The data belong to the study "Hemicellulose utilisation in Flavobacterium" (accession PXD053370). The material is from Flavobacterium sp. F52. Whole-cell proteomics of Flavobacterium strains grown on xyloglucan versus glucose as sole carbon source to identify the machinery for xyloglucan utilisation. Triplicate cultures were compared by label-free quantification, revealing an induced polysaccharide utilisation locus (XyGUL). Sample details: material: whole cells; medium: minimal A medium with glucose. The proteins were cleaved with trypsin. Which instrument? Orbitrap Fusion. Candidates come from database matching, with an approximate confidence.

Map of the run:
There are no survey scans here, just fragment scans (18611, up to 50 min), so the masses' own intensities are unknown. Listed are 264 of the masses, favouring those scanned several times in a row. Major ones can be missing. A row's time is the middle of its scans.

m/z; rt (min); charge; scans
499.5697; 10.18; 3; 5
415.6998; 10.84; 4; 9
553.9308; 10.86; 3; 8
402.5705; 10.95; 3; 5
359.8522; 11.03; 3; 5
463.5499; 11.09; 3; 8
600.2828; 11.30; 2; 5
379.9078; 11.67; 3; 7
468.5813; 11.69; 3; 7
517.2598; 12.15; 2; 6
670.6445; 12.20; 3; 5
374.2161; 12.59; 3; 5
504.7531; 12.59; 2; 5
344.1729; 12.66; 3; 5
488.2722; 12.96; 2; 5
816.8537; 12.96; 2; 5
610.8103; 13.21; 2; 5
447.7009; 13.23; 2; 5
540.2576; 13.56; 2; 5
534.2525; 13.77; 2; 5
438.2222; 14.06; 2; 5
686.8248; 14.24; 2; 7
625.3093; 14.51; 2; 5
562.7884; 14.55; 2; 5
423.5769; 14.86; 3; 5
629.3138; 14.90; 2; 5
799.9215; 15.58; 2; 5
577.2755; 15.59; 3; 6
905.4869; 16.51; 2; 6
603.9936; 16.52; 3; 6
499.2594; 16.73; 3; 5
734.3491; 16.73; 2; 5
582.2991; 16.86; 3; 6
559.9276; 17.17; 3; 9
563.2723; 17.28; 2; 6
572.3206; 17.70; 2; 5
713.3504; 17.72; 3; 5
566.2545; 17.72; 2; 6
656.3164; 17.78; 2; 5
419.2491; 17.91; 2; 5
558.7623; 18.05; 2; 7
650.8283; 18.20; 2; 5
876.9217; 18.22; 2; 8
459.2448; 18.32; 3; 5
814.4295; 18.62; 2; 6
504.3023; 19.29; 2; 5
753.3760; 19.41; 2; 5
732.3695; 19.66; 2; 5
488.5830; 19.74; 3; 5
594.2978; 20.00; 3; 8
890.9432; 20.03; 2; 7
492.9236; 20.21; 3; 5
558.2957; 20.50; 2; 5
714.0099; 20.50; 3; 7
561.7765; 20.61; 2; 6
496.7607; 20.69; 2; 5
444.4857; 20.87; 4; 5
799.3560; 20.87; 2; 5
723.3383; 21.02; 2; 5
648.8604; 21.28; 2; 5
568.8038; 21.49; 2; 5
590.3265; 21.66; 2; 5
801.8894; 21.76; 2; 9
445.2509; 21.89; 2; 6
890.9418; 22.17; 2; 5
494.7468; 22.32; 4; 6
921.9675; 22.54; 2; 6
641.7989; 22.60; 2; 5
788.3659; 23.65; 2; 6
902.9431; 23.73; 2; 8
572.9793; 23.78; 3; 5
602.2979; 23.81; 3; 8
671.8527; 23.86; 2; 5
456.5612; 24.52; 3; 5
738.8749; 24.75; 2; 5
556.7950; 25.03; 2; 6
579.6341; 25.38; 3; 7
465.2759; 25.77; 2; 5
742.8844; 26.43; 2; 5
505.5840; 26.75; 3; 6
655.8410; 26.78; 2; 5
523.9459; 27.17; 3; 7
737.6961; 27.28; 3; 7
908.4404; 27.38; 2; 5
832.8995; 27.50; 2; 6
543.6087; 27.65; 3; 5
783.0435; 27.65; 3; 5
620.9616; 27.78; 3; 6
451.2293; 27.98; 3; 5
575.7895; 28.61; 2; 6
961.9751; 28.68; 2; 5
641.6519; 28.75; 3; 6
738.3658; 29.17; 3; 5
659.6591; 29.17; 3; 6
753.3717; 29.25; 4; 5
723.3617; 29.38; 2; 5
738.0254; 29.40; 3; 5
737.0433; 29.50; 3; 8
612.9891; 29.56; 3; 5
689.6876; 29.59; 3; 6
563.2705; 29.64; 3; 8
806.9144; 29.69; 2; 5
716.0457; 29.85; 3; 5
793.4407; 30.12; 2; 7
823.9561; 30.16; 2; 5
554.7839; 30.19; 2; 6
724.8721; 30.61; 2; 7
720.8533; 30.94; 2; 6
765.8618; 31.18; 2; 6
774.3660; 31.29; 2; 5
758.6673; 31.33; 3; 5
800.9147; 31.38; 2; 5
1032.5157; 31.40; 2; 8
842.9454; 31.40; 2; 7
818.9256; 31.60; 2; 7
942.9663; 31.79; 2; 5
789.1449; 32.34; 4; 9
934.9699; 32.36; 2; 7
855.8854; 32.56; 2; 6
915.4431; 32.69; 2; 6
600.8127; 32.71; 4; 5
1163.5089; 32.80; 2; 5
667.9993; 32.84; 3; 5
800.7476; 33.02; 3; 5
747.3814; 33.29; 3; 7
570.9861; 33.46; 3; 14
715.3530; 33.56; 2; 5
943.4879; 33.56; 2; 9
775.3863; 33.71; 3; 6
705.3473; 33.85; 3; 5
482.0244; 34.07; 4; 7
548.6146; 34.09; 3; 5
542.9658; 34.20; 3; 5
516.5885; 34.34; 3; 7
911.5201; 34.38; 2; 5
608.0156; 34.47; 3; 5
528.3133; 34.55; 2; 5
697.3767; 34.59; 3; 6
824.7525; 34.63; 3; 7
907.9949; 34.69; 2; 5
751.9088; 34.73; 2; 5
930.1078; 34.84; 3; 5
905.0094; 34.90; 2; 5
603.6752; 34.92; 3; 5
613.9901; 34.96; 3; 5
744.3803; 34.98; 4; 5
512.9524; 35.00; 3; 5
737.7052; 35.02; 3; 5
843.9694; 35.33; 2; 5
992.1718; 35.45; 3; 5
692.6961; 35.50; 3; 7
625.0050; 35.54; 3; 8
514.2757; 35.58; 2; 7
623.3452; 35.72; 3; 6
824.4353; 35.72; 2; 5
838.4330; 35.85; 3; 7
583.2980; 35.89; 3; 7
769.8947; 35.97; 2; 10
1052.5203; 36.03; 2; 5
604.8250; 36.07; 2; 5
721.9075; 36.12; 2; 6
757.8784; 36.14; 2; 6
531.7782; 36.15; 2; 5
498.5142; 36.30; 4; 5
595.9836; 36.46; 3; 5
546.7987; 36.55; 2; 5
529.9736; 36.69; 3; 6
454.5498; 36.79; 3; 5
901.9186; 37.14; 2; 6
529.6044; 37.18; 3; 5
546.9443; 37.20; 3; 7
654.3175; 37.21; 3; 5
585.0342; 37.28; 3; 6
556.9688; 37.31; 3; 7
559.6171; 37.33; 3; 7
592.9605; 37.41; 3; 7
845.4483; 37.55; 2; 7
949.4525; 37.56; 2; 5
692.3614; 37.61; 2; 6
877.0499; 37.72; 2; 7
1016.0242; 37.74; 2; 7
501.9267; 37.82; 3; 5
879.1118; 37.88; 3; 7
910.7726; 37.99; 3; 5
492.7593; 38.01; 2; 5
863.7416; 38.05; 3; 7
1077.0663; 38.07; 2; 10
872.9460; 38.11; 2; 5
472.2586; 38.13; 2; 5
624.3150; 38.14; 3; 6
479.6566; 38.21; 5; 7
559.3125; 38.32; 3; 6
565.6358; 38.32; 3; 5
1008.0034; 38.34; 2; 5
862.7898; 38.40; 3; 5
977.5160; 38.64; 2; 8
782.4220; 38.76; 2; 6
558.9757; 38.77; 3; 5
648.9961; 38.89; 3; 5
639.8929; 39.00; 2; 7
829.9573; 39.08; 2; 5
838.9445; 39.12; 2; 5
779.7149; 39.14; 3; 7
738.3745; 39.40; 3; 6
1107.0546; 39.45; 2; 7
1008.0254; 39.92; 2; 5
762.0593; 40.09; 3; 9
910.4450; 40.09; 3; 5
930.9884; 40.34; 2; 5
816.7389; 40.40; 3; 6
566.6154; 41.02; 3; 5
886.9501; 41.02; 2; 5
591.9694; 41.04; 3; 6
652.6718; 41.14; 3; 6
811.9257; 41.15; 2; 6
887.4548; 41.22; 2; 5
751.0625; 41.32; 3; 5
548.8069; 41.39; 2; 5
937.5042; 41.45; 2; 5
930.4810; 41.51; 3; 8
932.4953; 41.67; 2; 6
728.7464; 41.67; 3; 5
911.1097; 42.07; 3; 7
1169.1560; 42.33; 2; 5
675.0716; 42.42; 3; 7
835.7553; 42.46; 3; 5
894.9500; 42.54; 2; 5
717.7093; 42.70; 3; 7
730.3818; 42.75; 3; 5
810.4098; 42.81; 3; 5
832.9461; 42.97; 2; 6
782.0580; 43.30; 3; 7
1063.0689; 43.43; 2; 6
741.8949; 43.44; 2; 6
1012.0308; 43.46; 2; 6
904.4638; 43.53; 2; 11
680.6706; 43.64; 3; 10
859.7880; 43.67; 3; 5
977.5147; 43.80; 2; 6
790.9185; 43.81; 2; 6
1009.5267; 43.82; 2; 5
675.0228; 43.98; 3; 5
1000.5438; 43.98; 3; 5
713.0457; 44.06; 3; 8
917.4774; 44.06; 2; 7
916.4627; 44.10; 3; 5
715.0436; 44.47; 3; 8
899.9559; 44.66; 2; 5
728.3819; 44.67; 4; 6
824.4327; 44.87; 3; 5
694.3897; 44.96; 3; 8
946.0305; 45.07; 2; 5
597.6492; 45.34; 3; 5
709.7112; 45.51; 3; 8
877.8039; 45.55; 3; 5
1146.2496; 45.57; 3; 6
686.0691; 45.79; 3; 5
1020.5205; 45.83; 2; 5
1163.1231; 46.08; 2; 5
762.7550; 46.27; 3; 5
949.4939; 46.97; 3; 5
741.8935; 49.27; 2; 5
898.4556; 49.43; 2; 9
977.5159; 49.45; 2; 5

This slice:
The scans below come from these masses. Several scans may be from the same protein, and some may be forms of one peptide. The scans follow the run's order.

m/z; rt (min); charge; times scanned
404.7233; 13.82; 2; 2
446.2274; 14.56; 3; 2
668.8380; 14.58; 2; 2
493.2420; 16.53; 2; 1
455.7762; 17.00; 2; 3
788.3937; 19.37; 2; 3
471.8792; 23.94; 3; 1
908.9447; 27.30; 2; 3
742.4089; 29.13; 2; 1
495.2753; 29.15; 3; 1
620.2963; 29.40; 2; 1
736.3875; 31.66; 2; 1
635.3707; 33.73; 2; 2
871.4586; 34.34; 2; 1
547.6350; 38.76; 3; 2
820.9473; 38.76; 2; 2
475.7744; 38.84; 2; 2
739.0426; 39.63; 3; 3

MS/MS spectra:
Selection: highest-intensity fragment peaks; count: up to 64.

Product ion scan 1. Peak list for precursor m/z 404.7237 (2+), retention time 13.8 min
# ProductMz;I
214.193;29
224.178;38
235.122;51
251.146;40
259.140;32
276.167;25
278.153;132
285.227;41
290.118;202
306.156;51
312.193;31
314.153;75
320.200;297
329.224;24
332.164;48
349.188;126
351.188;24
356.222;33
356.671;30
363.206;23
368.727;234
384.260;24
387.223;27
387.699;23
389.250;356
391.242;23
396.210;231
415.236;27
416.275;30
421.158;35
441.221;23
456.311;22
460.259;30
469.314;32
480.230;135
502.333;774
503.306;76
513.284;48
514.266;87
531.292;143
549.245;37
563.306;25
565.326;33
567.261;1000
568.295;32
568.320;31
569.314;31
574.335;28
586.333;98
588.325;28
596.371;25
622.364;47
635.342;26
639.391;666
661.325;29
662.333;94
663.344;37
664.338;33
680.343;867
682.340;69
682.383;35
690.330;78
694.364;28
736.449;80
Peaks accounted for: 278.153: y2 +MK; 349.188: y3 +A; 480.230: y4 +M; 567.261: y5 +S; 680.343: y6 +I; 460.259: b4; 531.292: b5 +A; 662.333: b6 +M; 332.164: y3-NH3; 549.245: y5-H2O; 224.178: b2-H2O; 312.193: b3-NH3; 513.284: b5-H2O; 514.266: b5-NH3; 214.193: a2; 396.210: precursor-NH3++; 290.118: internal SMA; 421.158: internal SMAM
Hits:
1. KISMAMK, probability 99%
Looks chimeric with: APHLITR (2+, m/z 404.24): 276.167: y2; 306.156: b3; 389.250: y3; 502.333: y4; 639.391: y5

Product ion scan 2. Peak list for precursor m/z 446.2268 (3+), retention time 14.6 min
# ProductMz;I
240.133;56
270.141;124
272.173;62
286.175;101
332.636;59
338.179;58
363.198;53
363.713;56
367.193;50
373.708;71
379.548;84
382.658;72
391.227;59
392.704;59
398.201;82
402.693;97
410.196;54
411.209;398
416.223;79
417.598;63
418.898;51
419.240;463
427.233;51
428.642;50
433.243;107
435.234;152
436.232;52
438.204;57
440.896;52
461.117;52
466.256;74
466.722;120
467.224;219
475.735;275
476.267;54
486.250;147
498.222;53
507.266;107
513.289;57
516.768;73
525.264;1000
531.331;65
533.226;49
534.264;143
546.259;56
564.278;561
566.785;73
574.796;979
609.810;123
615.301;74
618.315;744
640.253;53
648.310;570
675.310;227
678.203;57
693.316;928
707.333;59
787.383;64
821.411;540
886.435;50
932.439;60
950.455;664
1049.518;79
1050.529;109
Peaks accounted for: 272.173: y2 +PR; 435.234: y3 +Y; 564.278: y4 +E; 693.316: y5 +E; 821.411: y6 +K; 411.209: y6++; 950.455: y7 +E; 475.735: y7++; 1049.518: y8 +V; 525.264: y8++; 574.796: y9++ +V; 618.315: y10++ +S; 546.259: y4-H2O; 675.310: y5-H2O; 402.693: y6-NH3++; 932.439: y7-H2O; 466.722: y7-H2O++; 467.224: y7-NH3++; 609.810: y10-NH3++; 270.141: b3-H2O; 286.175: internal SVV; 486.250: internal VEKE
Hits:
1. TSVVEKEEYPR, probability 99%

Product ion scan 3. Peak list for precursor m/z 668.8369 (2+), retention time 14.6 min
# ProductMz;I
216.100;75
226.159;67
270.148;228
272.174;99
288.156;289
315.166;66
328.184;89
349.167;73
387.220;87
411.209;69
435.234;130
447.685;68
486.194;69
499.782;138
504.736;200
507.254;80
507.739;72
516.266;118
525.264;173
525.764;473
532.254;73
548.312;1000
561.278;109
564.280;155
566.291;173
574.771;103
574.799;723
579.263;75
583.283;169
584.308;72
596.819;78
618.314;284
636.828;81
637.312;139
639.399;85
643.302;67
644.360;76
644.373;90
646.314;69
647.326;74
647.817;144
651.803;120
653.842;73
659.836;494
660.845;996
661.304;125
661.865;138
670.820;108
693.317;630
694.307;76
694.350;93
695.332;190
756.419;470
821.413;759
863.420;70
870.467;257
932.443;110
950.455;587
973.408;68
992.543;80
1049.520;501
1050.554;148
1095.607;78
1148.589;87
Same neutral mass as scan 2, in a different charge state and at about the same time. The peaks in common include scan 2's y5, y6, y6++, y7, y8, y8++, y9++ and y10++.
Peaks accounted for: 272.174: y2 +PR; 435.234: y3 +Y; 564.280: y4 +E; 693.317: y5 +E; 821.413: y6 +K; 411.209: y6++; 950.455: y7 +E; 1049.520: y8 +V; 525.264: y8++; 1148.589: y9 +V; 574.799: y9++; 618.314: y10++ +S; 288.156: b3 +TSV; 387.220: b4 +V; 516.266: b5 +E; 644.360: b6 +K; 932.443: y7-H2O; 566.291: y9-NH3++; 270.148: b3-H2O; 659.836: precursor-H2O++; 328.184: internal VVE
Hits:
1. TSVVEKEEYPR, probability 99%

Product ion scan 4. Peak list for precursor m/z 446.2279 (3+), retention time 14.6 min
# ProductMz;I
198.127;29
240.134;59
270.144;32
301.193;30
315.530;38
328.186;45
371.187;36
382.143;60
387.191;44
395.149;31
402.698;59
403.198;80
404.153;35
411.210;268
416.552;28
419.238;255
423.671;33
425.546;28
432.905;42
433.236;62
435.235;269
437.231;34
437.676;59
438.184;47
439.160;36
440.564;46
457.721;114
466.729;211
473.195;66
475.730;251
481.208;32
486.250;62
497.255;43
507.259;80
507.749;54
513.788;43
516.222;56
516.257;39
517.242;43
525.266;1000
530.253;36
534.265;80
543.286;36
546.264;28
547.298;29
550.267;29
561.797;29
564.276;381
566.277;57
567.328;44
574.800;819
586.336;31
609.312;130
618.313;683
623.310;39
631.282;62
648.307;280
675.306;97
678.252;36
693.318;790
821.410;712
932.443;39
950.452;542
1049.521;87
The same neutral mass as scan 3, at another charge and at about the same time. Shared peaks include scan 3's y5, y6, y6++, y7, y8, y8++, y9++ and y10++.
Peaks accounted for: 435.235: y3 +YPR; 564.276: y4 +E; 693.318: y5 +E; 821.410: y6 +K; 411.210: y6++; 950.452: y7 +E; 475.730: y7++; 1049.521: y8 +V; 525.266: y8++; 574.800: y9++ +V; 618.313: y10++ +S; 516.257: b5; 546.264: y4-H2O; 675.306: y5-H2O; 402.698: y6-NH3++; 932.443: y7-H2O; 466.729: y7-H2O++; 609.312: y10-H2O++; 270.144: b3-H2O; 328.186: internal VVE
Hits:
1. TSVVEKEEYPR, probability 99%

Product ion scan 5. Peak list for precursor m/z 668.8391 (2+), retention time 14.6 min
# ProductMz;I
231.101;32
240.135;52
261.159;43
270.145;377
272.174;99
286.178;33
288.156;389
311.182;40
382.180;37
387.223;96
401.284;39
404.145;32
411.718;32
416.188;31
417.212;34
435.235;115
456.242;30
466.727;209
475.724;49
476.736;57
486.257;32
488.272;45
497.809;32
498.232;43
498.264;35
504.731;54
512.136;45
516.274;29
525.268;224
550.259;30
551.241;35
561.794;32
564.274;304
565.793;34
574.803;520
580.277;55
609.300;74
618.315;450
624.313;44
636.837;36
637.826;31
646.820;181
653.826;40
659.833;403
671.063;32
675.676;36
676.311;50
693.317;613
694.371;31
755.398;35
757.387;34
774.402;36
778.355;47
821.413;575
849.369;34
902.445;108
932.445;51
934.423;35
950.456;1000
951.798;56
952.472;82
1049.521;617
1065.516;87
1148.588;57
The same neutral mass as scan 4, at another charge and at about the same time. The peaks in common include that scan's y5, y6, y7, y7++, y8, y8++, y9++ and y10++.
Peaks accounted for: 272.174: y2 +PR; 435.235: y3 +Y; 564.274: y4 +E; 693.317: y5 +E; 821.413: y6 +K; 950.456: y7 +E; 475.724: y7++; 1049.521: y8 +V; 525.268: y8++; 1148.588: y9 +V; 574.803: y9++; 618.315: y10++ +S; 288.156: b3 +TSV; 387.223: b4 +V; 516.274: b5 +E; 902.445: b8 +KEE; 1065.516: b9 +Y; 932.445: y7-H2O; 466.727: y7-H2O++; 565.793: y9-H2O++; 609.300: y10-H2O++; 270.145: b3-H2O; 498.264: b5-H2O; 755.398: b7-H2O; 488.272: a5; 659.833: precursor-H2O++; 286.178: internal SVV; 486.257: internal VEKE
Hits:
1. TSVVEKEEYPR, probability 99%

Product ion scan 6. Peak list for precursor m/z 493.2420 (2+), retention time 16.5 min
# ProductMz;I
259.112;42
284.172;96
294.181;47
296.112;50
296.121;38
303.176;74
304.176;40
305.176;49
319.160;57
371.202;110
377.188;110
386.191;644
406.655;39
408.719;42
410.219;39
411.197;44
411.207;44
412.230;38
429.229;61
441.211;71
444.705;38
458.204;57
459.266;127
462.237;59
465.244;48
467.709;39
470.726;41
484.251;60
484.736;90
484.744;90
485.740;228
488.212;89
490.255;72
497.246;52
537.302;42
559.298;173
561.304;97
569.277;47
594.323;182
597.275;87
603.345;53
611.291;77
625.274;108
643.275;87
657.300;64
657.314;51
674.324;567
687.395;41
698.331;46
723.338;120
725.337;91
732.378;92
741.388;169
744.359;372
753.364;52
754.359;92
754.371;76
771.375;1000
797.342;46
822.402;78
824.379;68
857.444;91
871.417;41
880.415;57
Peaks accounted for: 284.172: y2 +HK; 412.230: y3 +Q; 559.298: y4 +F; 674.324: y5 +D; 771.375: y6 +P; 386.191: y6++; 657.300: y5-NH3; 753.364: y6-H2O; 754.359: y6-NH3; 377.188: y6-H2O++; 488.212: internal PDFQ; 625.274: internal PDFQH
Hits:
1. DVPDFQHK, probability 99%

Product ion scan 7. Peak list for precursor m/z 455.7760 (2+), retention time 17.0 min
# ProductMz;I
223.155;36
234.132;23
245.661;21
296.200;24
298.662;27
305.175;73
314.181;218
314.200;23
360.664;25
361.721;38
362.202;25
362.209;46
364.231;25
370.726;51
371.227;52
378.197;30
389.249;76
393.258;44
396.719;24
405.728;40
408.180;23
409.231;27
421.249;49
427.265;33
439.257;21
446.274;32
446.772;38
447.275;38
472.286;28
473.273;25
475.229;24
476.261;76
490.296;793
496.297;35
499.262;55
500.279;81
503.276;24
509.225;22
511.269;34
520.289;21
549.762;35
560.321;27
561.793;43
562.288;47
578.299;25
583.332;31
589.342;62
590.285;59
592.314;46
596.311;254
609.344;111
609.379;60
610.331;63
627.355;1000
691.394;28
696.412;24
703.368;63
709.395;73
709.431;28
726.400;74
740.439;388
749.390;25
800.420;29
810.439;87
Peaks accounted for: 389.249: y3 +TLR; 490.296: y4 +T; 627.355: y5 +H; 314.181: y5++; 740.439: y6 +I; 370.726: y6++; 427.265: y7++ +I; 472.286: y4-H2O; 473.273: y4-NH3; 609.344: y5-H2O; 610.331: y5-NH3; 305.175: y5-H2O++; 361.721: y6-H2O++; 362.209: y6-NH3++; 446.772: precursor-H2O++; 364.231: internal IIH; 447.275: precursor-H2O++ isotope
Hits:
1. GIIHTTLR, probability 99%

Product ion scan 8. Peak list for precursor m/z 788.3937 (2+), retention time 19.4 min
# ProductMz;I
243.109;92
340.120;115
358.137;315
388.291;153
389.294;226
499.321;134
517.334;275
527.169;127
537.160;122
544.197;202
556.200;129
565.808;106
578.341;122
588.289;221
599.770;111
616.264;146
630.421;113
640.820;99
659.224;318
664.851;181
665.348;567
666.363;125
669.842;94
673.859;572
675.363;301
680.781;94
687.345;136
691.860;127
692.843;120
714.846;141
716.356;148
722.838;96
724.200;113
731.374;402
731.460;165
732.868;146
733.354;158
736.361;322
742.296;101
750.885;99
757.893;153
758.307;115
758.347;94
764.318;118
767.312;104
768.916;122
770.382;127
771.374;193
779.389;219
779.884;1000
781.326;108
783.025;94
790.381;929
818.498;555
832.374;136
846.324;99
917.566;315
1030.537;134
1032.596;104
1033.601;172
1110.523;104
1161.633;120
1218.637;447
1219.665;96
Peaks accounted for: 388.291: y3 +IKK; 517.334: y4 +E; 630.421: y5 +L; 731.460: y6 +T; 818.498: y7 +S; 917.566: y8 +V; 1032.596: y9 +D; 1161.633: y10 +E; 1218.637: y11 +G; 673.859: y12++ +Q; 731.374: y13++ +D; 358.137: b3 +NDQ; 544.197: b5 +GE; 659.224: b6 +D; 758.307: b7 +V; 499.321: y4-H2O; 664.851: y12-H2O++; 665.348: y12-NH3++; 340.120: b3-H2O; 527.169: b5-NH3; 779.389: precursor-H2O++; 779.884: precursor-NH3++
Hits:
1. NDQGEDVSTLEIKK, probability 99%

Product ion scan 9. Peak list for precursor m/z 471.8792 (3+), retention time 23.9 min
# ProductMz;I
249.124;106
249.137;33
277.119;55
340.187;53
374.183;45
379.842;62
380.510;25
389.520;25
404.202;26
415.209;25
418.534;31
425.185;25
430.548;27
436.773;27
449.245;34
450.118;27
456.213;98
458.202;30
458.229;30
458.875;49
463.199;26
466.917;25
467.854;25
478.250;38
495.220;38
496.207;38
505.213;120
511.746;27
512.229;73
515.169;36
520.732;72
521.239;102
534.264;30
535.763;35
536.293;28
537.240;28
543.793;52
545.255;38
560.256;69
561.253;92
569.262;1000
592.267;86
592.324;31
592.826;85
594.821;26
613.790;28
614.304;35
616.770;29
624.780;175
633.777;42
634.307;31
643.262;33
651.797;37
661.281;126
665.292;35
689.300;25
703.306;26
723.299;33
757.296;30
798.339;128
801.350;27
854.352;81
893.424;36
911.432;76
Peaks accounted for: 415.209: y3 +MHK; 661.281: y5 +DM; 798.339: y6 +H; 911.432: y7 +L; 456.213: y7++; 520.732: y8++ +E; 569.262: y9++ +P; 379.842: y9+++; 633.777: y10++ +E; 277.119: b2 +FE; 643.262: y5-H2O; 893.424: y7-H2O; 512.229: y8-NH3++; 560.256: y9-H2O++; 624.780: y10-H2O++; 249.124: a2; 340.187: internal PEL; 495.220: internal ELHD
Hits:
1. FEPELHDMMHK, probability 99%

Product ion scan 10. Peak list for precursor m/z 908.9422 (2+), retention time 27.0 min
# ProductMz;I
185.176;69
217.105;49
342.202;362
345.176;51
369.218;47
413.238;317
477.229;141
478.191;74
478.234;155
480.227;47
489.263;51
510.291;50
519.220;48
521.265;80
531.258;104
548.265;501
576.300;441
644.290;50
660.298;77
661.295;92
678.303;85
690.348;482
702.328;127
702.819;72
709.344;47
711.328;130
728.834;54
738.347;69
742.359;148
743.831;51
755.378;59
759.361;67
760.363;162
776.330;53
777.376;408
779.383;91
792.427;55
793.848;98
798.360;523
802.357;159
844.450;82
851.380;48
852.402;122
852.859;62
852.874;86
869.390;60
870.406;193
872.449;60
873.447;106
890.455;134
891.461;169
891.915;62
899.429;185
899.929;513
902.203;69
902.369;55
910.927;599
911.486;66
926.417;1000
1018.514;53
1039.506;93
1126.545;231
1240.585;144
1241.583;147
Peaks accounted for: 477.229: y4; 548.265: y5 +A; 711.328: y6 +Y; 798.360: y7 +S; 869.390: y8 +A; 926.417: y9 +G; 1039.506: y10 +I; 1126.545: y11 +S; 1240.585: y12 +N; 702.328: y13++ +Y; 802.357: y15++ +EA; 342.202: b3 +IVE; 413.238: b4 +A; 576.300: b5 +Y; 690.348: b6 +N; 777.376: b7 +S; 890.455: b8 +I; 1018.514: b10 +GA; 345.176: y3-H2O; 851.380: y8-H2O; 728.834: y14-H2O++; 793.848: y15-NH3++; 759.361: b7-H2O; 760.363: b7-NH3; 872.449: b8-H2O; 873.447: b8-NH3; 899.429: precursor-H2O++; 899.929: precursor-NH3++; 478.191: internal EAYN; 891.461: b8 isotope; 1241.583: y12 isotope
Hits:
1. IVEAYNSIGASYANTDK picked at isotope +1, probability 90%

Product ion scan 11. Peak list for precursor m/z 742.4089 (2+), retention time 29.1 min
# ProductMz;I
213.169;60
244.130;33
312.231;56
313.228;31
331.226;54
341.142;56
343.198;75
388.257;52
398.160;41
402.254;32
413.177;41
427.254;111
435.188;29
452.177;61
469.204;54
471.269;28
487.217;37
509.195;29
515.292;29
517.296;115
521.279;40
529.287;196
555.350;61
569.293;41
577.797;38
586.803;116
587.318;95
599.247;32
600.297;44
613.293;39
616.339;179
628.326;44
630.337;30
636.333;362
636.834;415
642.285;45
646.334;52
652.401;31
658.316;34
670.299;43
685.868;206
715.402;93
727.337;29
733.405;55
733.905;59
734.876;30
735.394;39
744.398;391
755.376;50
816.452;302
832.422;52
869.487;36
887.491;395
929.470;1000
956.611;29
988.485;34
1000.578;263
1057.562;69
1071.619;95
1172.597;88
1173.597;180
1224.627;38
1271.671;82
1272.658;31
Peaks accounted for: 388.257: y4; 517.296: y5 +E; 646.334: y6 +E; 832.422: y7 +W; 929.470: y8 +P; 1057.562: y9 +K; 529.287: y9++; 1172.597: y10 +D; 586.803: y10++; 1271.671: y11 +V; 636.333: y11++; 685.868: y12++ +V; 312.231: b3 +LVV; 427.254: b4 +D; 555.350: b5 +K; 652.401: b6 +P; 1224.627: b11; 628.326: y6-H2O; 577.797: y10-H2O++; 733.405: precursor-H2O++; 733.905: precursor-NH3++; 244.130: internal DK; 343.198: internal VDK; 599.247: internal PWEEG; 636.834: y11++ isotope
Hits:
1. LVVDKPWEEGALK, probability 50%
2. LVVDKPWEEGAIK, probability 50%
These differ only by I and L, which have the same mass.

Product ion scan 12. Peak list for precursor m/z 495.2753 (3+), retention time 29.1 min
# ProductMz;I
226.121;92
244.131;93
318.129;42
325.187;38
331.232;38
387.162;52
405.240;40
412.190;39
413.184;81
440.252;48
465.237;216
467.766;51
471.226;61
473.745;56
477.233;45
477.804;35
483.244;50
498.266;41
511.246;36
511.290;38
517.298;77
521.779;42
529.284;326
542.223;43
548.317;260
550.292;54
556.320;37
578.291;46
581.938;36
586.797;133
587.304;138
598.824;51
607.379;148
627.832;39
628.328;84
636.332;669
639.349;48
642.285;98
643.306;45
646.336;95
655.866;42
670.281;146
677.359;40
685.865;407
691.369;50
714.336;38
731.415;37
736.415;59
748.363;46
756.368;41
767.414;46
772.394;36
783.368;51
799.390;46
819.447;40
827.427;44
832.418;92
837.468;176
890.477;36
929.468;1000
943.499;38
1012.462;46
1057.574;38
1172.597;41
Peaks accounted for: 331.232: y3 +ALK; 517.298: y5 +EG; 646.336: y6 +E; 832.418: y7 +W; 929.468: y8 +P; 465.237: y8++; 1057.574: y9 +K; 529.284: y9++; 1172.597: y10 +D; 586.797: y10++; 636.332: y11++ +V; 685.865: y12++ +V; 628.328: y6-H2O; 578.291: y10-NH3++; 677.359: y12-NH3++; 542.223: internal PWEE; 670.281: internal PWEEGA; 587.304: y10++ isotope
Hits:
1. LVVDKPWEEGALK, probability 50%
2. LVVDKPWEEGAIK, probability 50%
These differ only by I and L, which have the same mass.

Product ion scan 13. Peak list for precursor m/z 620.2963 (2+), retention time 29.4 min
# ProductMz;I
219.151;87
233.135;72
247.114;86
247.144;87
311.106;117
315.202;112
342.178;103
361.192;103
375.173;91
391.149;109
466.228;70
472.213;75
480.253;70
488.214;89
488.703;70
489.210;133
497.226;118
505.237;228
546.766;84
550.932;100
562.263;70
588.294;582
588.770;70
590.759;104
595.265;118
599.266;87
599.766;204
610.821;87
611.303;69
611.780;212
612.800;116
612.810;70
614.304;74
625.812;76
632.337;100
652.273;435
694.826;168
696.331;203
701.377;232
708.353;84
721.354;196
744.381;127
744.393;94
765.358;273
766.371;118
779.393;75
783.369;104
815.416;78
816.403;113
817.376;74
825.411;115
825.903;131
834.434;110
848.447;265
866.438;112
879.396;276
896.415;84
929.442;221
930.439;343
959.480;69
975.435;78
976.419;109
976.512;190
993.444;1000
Peaks accounted for: 505.237: y4; 652.273: y5 +M(ox); 765.358: y6 +L; 879.396: y7 +N; 993.444: y8 +N; 497.226: y8++; 546.766: y9++ +V; 247.144: b2 +FV; 361.192: b3 +N; 488.214: y4-NH3; 929.442: y8-CH4SO; 975.435: y8-H2O; 976.419: y8-NH3; 219.151: a2; 588.294: precursor-CH4SO++; 611.780: precursor-NH3++; 342.178: internal NNL; 489.210: internal NNLM(ox)
Hits:
1. FVNNLM(ox)WDGK, probability 99%

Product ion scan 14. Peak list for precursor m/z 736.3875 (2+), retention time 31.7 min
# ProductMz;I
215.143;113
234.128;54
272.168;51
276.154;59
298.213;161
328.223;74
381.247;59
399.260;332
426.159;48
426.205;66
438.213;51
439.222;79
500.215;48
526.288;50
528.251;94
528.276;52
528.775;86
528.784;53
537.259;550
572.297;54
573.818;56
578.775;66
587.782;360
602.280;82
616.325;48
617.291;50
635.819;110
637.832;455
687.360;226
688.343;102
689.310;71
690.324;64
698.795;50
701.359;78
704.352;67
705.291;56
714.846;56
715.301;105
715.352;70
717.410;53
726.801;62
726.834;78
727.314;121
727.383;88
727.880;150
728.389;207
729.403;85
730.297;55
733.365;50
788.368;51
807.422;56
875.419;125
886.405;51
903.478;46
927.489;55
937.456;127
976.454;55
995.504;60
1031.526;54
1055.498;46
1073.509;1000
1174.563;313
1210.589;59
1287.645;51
Peaks accounted for: 276.154: y2 +EK; 439.222: y3 +Y; 602.280: y4 +Y; 689.310: y5 +S; 788.368: y6 +V; 298.213: b3 +ALI; 399.260: b4 +T; 1031.526: b10; 381.247: b4-H2O
Hits:
1. ALITPDAVSYYEK picked at isotope +2, probability 80%

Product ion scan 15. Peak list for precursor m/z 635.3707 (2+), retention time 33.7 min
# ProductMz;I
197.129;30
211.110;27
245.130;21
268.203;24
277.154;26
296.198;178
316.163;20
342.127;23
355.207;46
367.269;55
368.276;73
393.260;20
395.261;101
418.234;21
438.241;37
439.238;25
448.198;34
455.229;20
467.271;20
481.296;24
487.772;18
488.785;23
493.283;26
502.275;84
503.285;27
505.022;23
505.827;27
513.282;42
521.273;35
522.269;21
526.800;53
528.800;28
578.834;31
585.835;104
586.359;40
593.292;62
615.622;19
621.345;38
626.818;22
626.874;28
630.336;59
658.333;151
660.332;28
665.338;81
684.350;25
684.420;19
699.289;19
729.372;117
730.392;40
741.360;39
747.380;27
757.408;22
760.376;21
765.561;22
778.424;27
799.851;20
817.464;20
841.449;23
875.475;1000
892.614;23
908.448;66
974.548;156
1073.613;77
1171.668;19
Peaks accounted for: 355.207: y3 +HAK; 502.275: y4 +F; 665.338: y5 +Y; 778.424: y6 +I; 875.475: y7 +P; 438.241: y7++; 974.548: y8 +V; 487.772: y8++; 1073.613: y9 +V; 585.835: y10++ +P; 197.129: b2 +VP; 296.198: b3 +V; 395.261: b4 +V; 526.800: b9++; 528.800: y9-NH3++; 268.203: a3; 367.269: a4; 277.154: internal IY; 448.198: internal YFH; 521.273: internal PIYF; 658.333: internal PIYFH; 729.372: internal PIYFHA
Hits:
1. VPVVPIYFHAK, probability 99%

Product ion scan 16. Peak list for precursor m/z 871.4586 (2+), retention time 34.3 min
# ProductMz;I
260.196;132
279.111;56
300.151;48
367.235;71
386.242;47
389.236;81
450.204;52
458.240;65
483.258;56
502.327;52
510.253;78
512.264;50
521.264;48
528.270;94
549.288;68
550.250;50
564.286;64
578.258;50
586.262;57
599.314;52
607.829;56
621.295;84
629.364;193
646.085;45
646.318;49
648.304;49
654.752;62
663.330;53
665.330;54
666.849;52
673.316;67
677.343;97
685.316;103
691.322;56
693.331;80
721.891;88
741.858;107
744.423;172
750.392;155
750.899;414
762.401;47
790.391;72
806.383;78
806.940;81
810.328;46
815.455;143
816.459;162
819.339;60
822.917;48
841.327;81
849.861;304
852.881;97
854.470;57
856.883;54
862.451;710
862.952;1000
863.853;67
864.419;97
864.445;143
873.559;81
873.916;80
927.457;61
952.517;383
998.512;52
Peaks accounted for: 260.196: y2 +IK; 389.236: y3 +E; 502.327: y4 +L; 744.423: y6 +NQ; 815.455: y7 +A; 952.517: y8 +H; 607.829: y10++ +YV; 665.330: y11++ +D; 721.891: y12++ +I; 750.392: y13++ +G; 806.940: y14++ +L; 300.151: b3 +ELG; 528.270: b5 +ID; 691.322: b6 +Y; 790.391: b7 +V; 927.457: b8 +H; 998.512: b9 +A; 677.343: b12++ +NQL; 741.858: b13++ +E; 599.314: y10-NH3++; 510.253: b5-H2O; 673.316: b6-H2O; 663.330: a6; 762.401: a7; 862.451: precursor-H2O++; 862.952: precursor-NH3++
Hits:
1. ELGIDYVHANQLEIK, probability 99%

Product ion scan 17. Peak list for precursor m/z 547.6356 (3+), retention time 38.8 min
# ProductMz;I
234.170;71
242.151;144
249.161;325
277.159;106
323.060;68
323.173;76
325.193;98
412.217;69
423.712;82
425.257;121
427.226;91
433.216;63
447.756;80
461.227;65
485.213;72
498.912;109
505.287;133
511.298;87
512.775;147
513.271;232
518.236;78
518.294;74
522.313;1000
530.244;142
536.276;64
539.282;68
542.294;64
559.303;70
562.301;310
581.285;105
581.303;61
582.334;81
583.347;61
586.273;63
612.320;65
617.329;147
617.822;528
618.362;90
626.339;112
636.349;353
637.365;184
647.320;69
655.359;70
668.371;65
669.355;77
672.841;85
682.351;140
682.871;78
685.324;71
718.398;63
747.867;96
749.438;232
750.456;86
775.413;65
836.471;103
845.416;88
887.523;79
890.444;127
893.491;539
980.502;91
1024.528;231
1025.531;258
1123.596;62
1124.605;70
Peaks accounted for: 425.257: y3 +HLR; 522.313: y4 +P; 636.349: y5 +N; 749.438: y6 +L; 836.471: y7 +S; 893.491: y8 +G; 1024.528: y9 +M; 512.775: y9++; 1123.596: y10 +V; 562.301: y10++; 626.339: y11++ +Q; 682.871: y12++ +I; 277.159: b2 +YI; 518.294: b4 +IQ; 505.287: y4-NH3; 617.329: y11-H2O++; 617.822: y11-NH3++; 249.161: a2; 242.151: internal IQ; 412.217: internal SLNP; 1025.531: y9 isotope; 1124.605: y10 isotope
Hits:
1. YIIQVMGSLNPHLR, probability 99%

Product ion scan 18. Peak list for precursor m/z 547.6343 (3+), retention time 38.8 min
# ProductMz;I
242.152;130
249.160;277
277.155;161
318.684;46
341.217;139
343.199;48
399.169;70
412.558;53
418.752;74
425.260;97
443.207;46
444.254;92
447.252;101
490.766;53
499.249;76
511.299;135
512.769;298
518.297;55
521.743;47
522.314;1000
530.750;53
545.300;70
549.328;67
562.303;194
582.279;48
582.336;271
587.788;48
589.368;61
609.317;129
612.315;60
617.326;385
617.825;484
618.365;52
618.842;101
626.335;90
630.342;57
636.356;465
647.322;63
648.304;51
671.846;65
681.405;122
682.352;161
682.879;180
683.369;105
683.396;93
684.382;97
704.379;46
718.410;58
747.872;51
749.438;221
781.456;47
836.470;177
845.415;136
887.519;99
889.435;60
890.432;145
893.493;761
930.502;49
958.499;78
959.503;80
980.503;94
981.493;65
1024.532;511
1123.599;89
Same precursor as scan 17 and at about the same time. The peaks in common include scan 17's y7, y8, y9, y9++, y10, y10++, y11++ and y12++.
Peaks accounted for: 425.260: y3 +HLR; 522.314: y4 +P; 636.356: y5 +N; 318.684: y5++; 749.438: y6 +L; 836.470: y7 +S; 893.493: y8 +G; 447.252: y8++; 1024.532: y9 +M; 512.769: y9++; 1123.599: y10 +V; 562.303: y10++; 626.335: y11++ +Q; 682.879: y12++ +I; 277.155: b2 +YI; 518.297: b4 +IQ; 617.326: y11-H2O++; 617.825: y11-NH3++; 249.160: a2; 242.152: internal IQ; 341.217: internal IQV
Hits:
1. YIIQVMGSLNPHLR, probability 99%

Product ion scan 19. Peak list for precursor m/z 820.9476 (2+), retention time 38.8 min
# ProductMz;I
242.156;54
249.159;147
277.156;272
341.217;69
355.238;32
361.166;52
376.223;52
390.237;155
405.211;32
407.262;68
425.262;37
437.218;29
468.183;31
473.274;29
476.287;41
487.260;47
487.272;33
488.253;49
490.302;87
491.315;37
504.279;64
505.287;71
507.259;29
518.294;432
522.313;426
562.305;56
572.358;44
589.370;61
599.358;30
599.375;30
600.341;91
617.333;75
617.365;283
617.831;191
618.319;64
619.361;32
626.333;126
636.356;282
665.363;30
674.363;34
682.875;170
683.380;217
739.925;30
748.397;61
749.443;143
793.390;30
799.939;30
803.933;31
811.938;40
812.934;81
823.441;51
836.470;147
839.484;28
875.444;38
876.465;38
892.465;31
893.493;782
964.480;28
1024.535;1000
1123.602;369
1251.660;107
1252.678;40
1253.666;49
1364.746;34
The same neutral mass as scan 18, at another charge and at about the same time. The peaks in common include scan 18's y6, y7, y8, y9, y10, y10++, y11++ and y12++.
Peaks accounted for: 425.262: y3 +HLR; 522.313: y4 +P; 636.356: y5 +N; 749.443: y6 +L; 836.470: y7 +S; 893.493: y8 +G; 1024.535: y9 +M; 1123.602: y10 +V; 562.305: y10++; 1251.660: y11 +Q; 626.333: y11++; 1364.746: y12 +I; 682.875: y12++; 277.156: b2 +YI; 390.237: b3 +I; 518.294: b4 +Q; 617.365: b5 +V; 748.397: b6 +M; 892.465: b8 +GS; 505.287: y4-NH3; 876.465: y8-NH3; 617.333: y11-H2O++; 674.363: y12-NH3++; 599.358: b5-H2O; 600.341: b5-NH3; 249.159: a2; 490.302: a4; 589.370: a5; 811.938: precursor-H2O++; 341.217: internal IQV; 683.380: y12++ isotope
Hits:
1. YIIQVMGSLNPHLR, probability 99%

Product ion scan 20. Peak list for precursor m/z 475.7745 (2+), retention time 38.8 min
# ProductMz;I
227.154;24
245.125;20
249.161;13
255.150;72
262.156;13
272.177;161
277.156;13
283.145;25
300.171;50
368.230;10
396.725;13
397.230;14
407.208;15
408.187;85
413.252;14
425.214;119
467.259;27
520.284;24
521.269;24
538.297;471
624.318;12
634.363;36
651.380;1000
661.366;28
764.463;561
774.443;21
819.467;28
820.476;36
Peaks accounted for: 425.214: y3 +YSR; 538.297: y4 +L; 651.380: y5 +I; 764.463: y6 +L; 300.171: b2 +WL; 413.252: b3 +I; 245.125: y2-NH3; 407.208: y3-H2O; 408.187: y3-NH3; 520.284: y4-H2O; 521.269: y4-NH3; 272.177: a2; 467.259: precursor-NH3++; 249.161: internal LY-CO; 277.156: internal LY
Hits:
1. WLILYSR, probability 99%

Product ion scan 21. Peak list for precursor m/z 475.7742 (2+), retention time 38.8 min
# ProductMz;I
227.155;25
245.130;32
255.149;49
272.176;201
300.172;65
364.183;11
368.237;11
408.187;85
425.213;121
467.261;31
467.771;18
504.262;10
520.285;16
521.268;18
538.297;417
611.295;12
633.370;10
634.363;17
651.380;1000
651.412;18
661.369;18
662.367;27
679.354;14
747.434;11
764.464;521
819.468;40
Same precursor as scan 20 and at about the same time. Shared peaks include that scan's b2, y3, y4, y5 and y6.
Peaks accounted for: 425.213: y3 +YSR; 538.297: y4 +L; 651.380: y5 +I; 764.464: y6 +L; 300.172: b2 +WL; 408.187: y3-NH3; 520.285: y4-H2O; 521.268: y4-NH3; 633.370: y5-H2O; 747.434: y6-NH3; 272.176: a2; 467.261: precursor-NH3++; 364.183: internal LYS
Hits:
1. WLILYSR, probability 99%

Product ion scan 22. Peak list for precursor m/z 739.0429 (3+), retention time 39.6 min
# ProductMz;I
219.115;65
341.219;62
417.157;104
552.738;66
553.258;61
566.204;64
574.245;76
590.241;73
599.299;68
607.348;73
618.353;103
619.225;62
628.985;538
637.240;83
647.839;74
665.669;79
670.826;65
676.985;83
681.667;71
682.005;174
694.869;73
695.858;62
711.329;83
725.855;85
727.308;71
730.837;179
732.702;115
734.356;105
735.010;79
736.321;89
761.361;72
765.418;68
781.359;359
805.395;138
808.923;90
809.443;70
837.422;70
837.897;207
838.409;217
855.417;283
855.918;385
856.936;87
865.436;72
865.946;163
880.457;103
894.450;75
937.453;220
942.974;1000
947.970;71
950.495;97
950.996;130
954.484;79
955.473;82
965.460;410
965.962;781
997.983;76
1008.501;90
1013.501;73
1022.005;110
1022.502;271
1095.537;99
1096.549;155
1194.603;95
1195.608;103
Peaks accounted for: none
Hits: unknown

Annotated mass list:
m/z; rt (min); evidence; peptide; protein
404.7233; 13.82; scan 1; KISMAMK; rpsG
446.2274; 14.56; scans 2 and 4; TSVVEKEEYPR; Phosphoserine phosphatase (A0A444VTL3)
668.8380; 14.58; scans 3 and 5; TSVVEKEEYPR; Phosphoserine phosphatase (A0A444VTL3)
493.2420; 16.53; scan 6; DVPDFQHK; DUF4290 domain containing protein (A0A444VVH3)
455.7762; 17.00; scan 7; GIIHTTLR; Phospholipid/glycerol acyltransferase (A0A444VWX5)
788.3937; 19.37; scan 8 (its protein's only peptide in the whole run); NDQGEDVSTLEIKK; RNA polymerase sigma 54 subunit RpoN (A0A444W068) (rests on one peptide)
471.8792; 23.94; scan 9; FEPELHDMMHK; Phospholipid/glycerol acyltransferase (A0A444VWX5)
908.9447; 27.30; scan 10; IVEAYNSIGASYANTDK picked at isotope +1; -
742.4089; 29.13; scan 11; LVVDKPWEEGALK (I or L uncertain); Phospholipid/glycerol acyltransferase (A0A444VWX5)
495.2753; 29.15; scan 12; LVVDKPWEEGALK (I or L uncertain); Phospholipid/glycerol acyltransferase (A0A444VWX5)
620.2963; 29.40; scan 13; FVNNLM(ox)WDGK; rpsG
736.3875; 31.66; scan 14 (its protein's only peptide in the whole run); ALITPDAVSYYEK picked at isotope +2 (uncertain); Putative lipoprotein (A0A444W2M8), if the peptide is right (rests on one peptide)
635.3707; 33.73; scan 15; VPVVPIYFHAK; Phospholipid/glycerol acyltransferase (A0A444VWX5)
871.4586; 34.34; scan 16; ELGIDYVHANQLEIK; Phosphoserine phosphatase (A0A444VTL3)
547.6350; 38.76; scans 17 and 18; YIIQVMGSLNPHLR; DUF4290 domain containing protein (A0A444VVH3)
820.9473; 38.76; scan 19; YIIQVMGSLNPHLR; DUF4290 domain containing protein (A0A444VVH3)
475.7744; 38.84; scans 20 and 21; WLILYSR; rpsG
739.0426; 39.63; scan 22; unlabelled; -

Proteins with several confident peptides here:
- Scans 1, 13, 20 and 21: 3 peptides of Small ribosomal subunit protein uS7 (rpsG, A0A1G5J6L1, Flavobacterium anhuiense). These scans cover residues 25-34 and 98-111 of its 158 residues.
- Scans 2, 3, 4, 5 and 16: 2 peptides of Phosphoserine phosphatase (NU08_4064, A0A444VTL3, Flavobacterium anhuiense). These scans cover residues 167-177 and 328-342 of its 436 residues.
- Scans 6, 17, 18 and 19: 2 peptides of DUF4290 domain containing protein (NU08_3214, A0A444VVH3, Flavobacterium anhuiense). These scans cover residues 57-78 of its 239 residues.
- Scans 7, 9, 11, 12 and 15: 4 peptides of Phospholipid/glycerol acyltransferase (NU08_2993, A0A444VWX5, Flavobacterium anhuiense). These scans cover residues 174-186, 193-203, 409-419 and 445-452 of its 600 residues.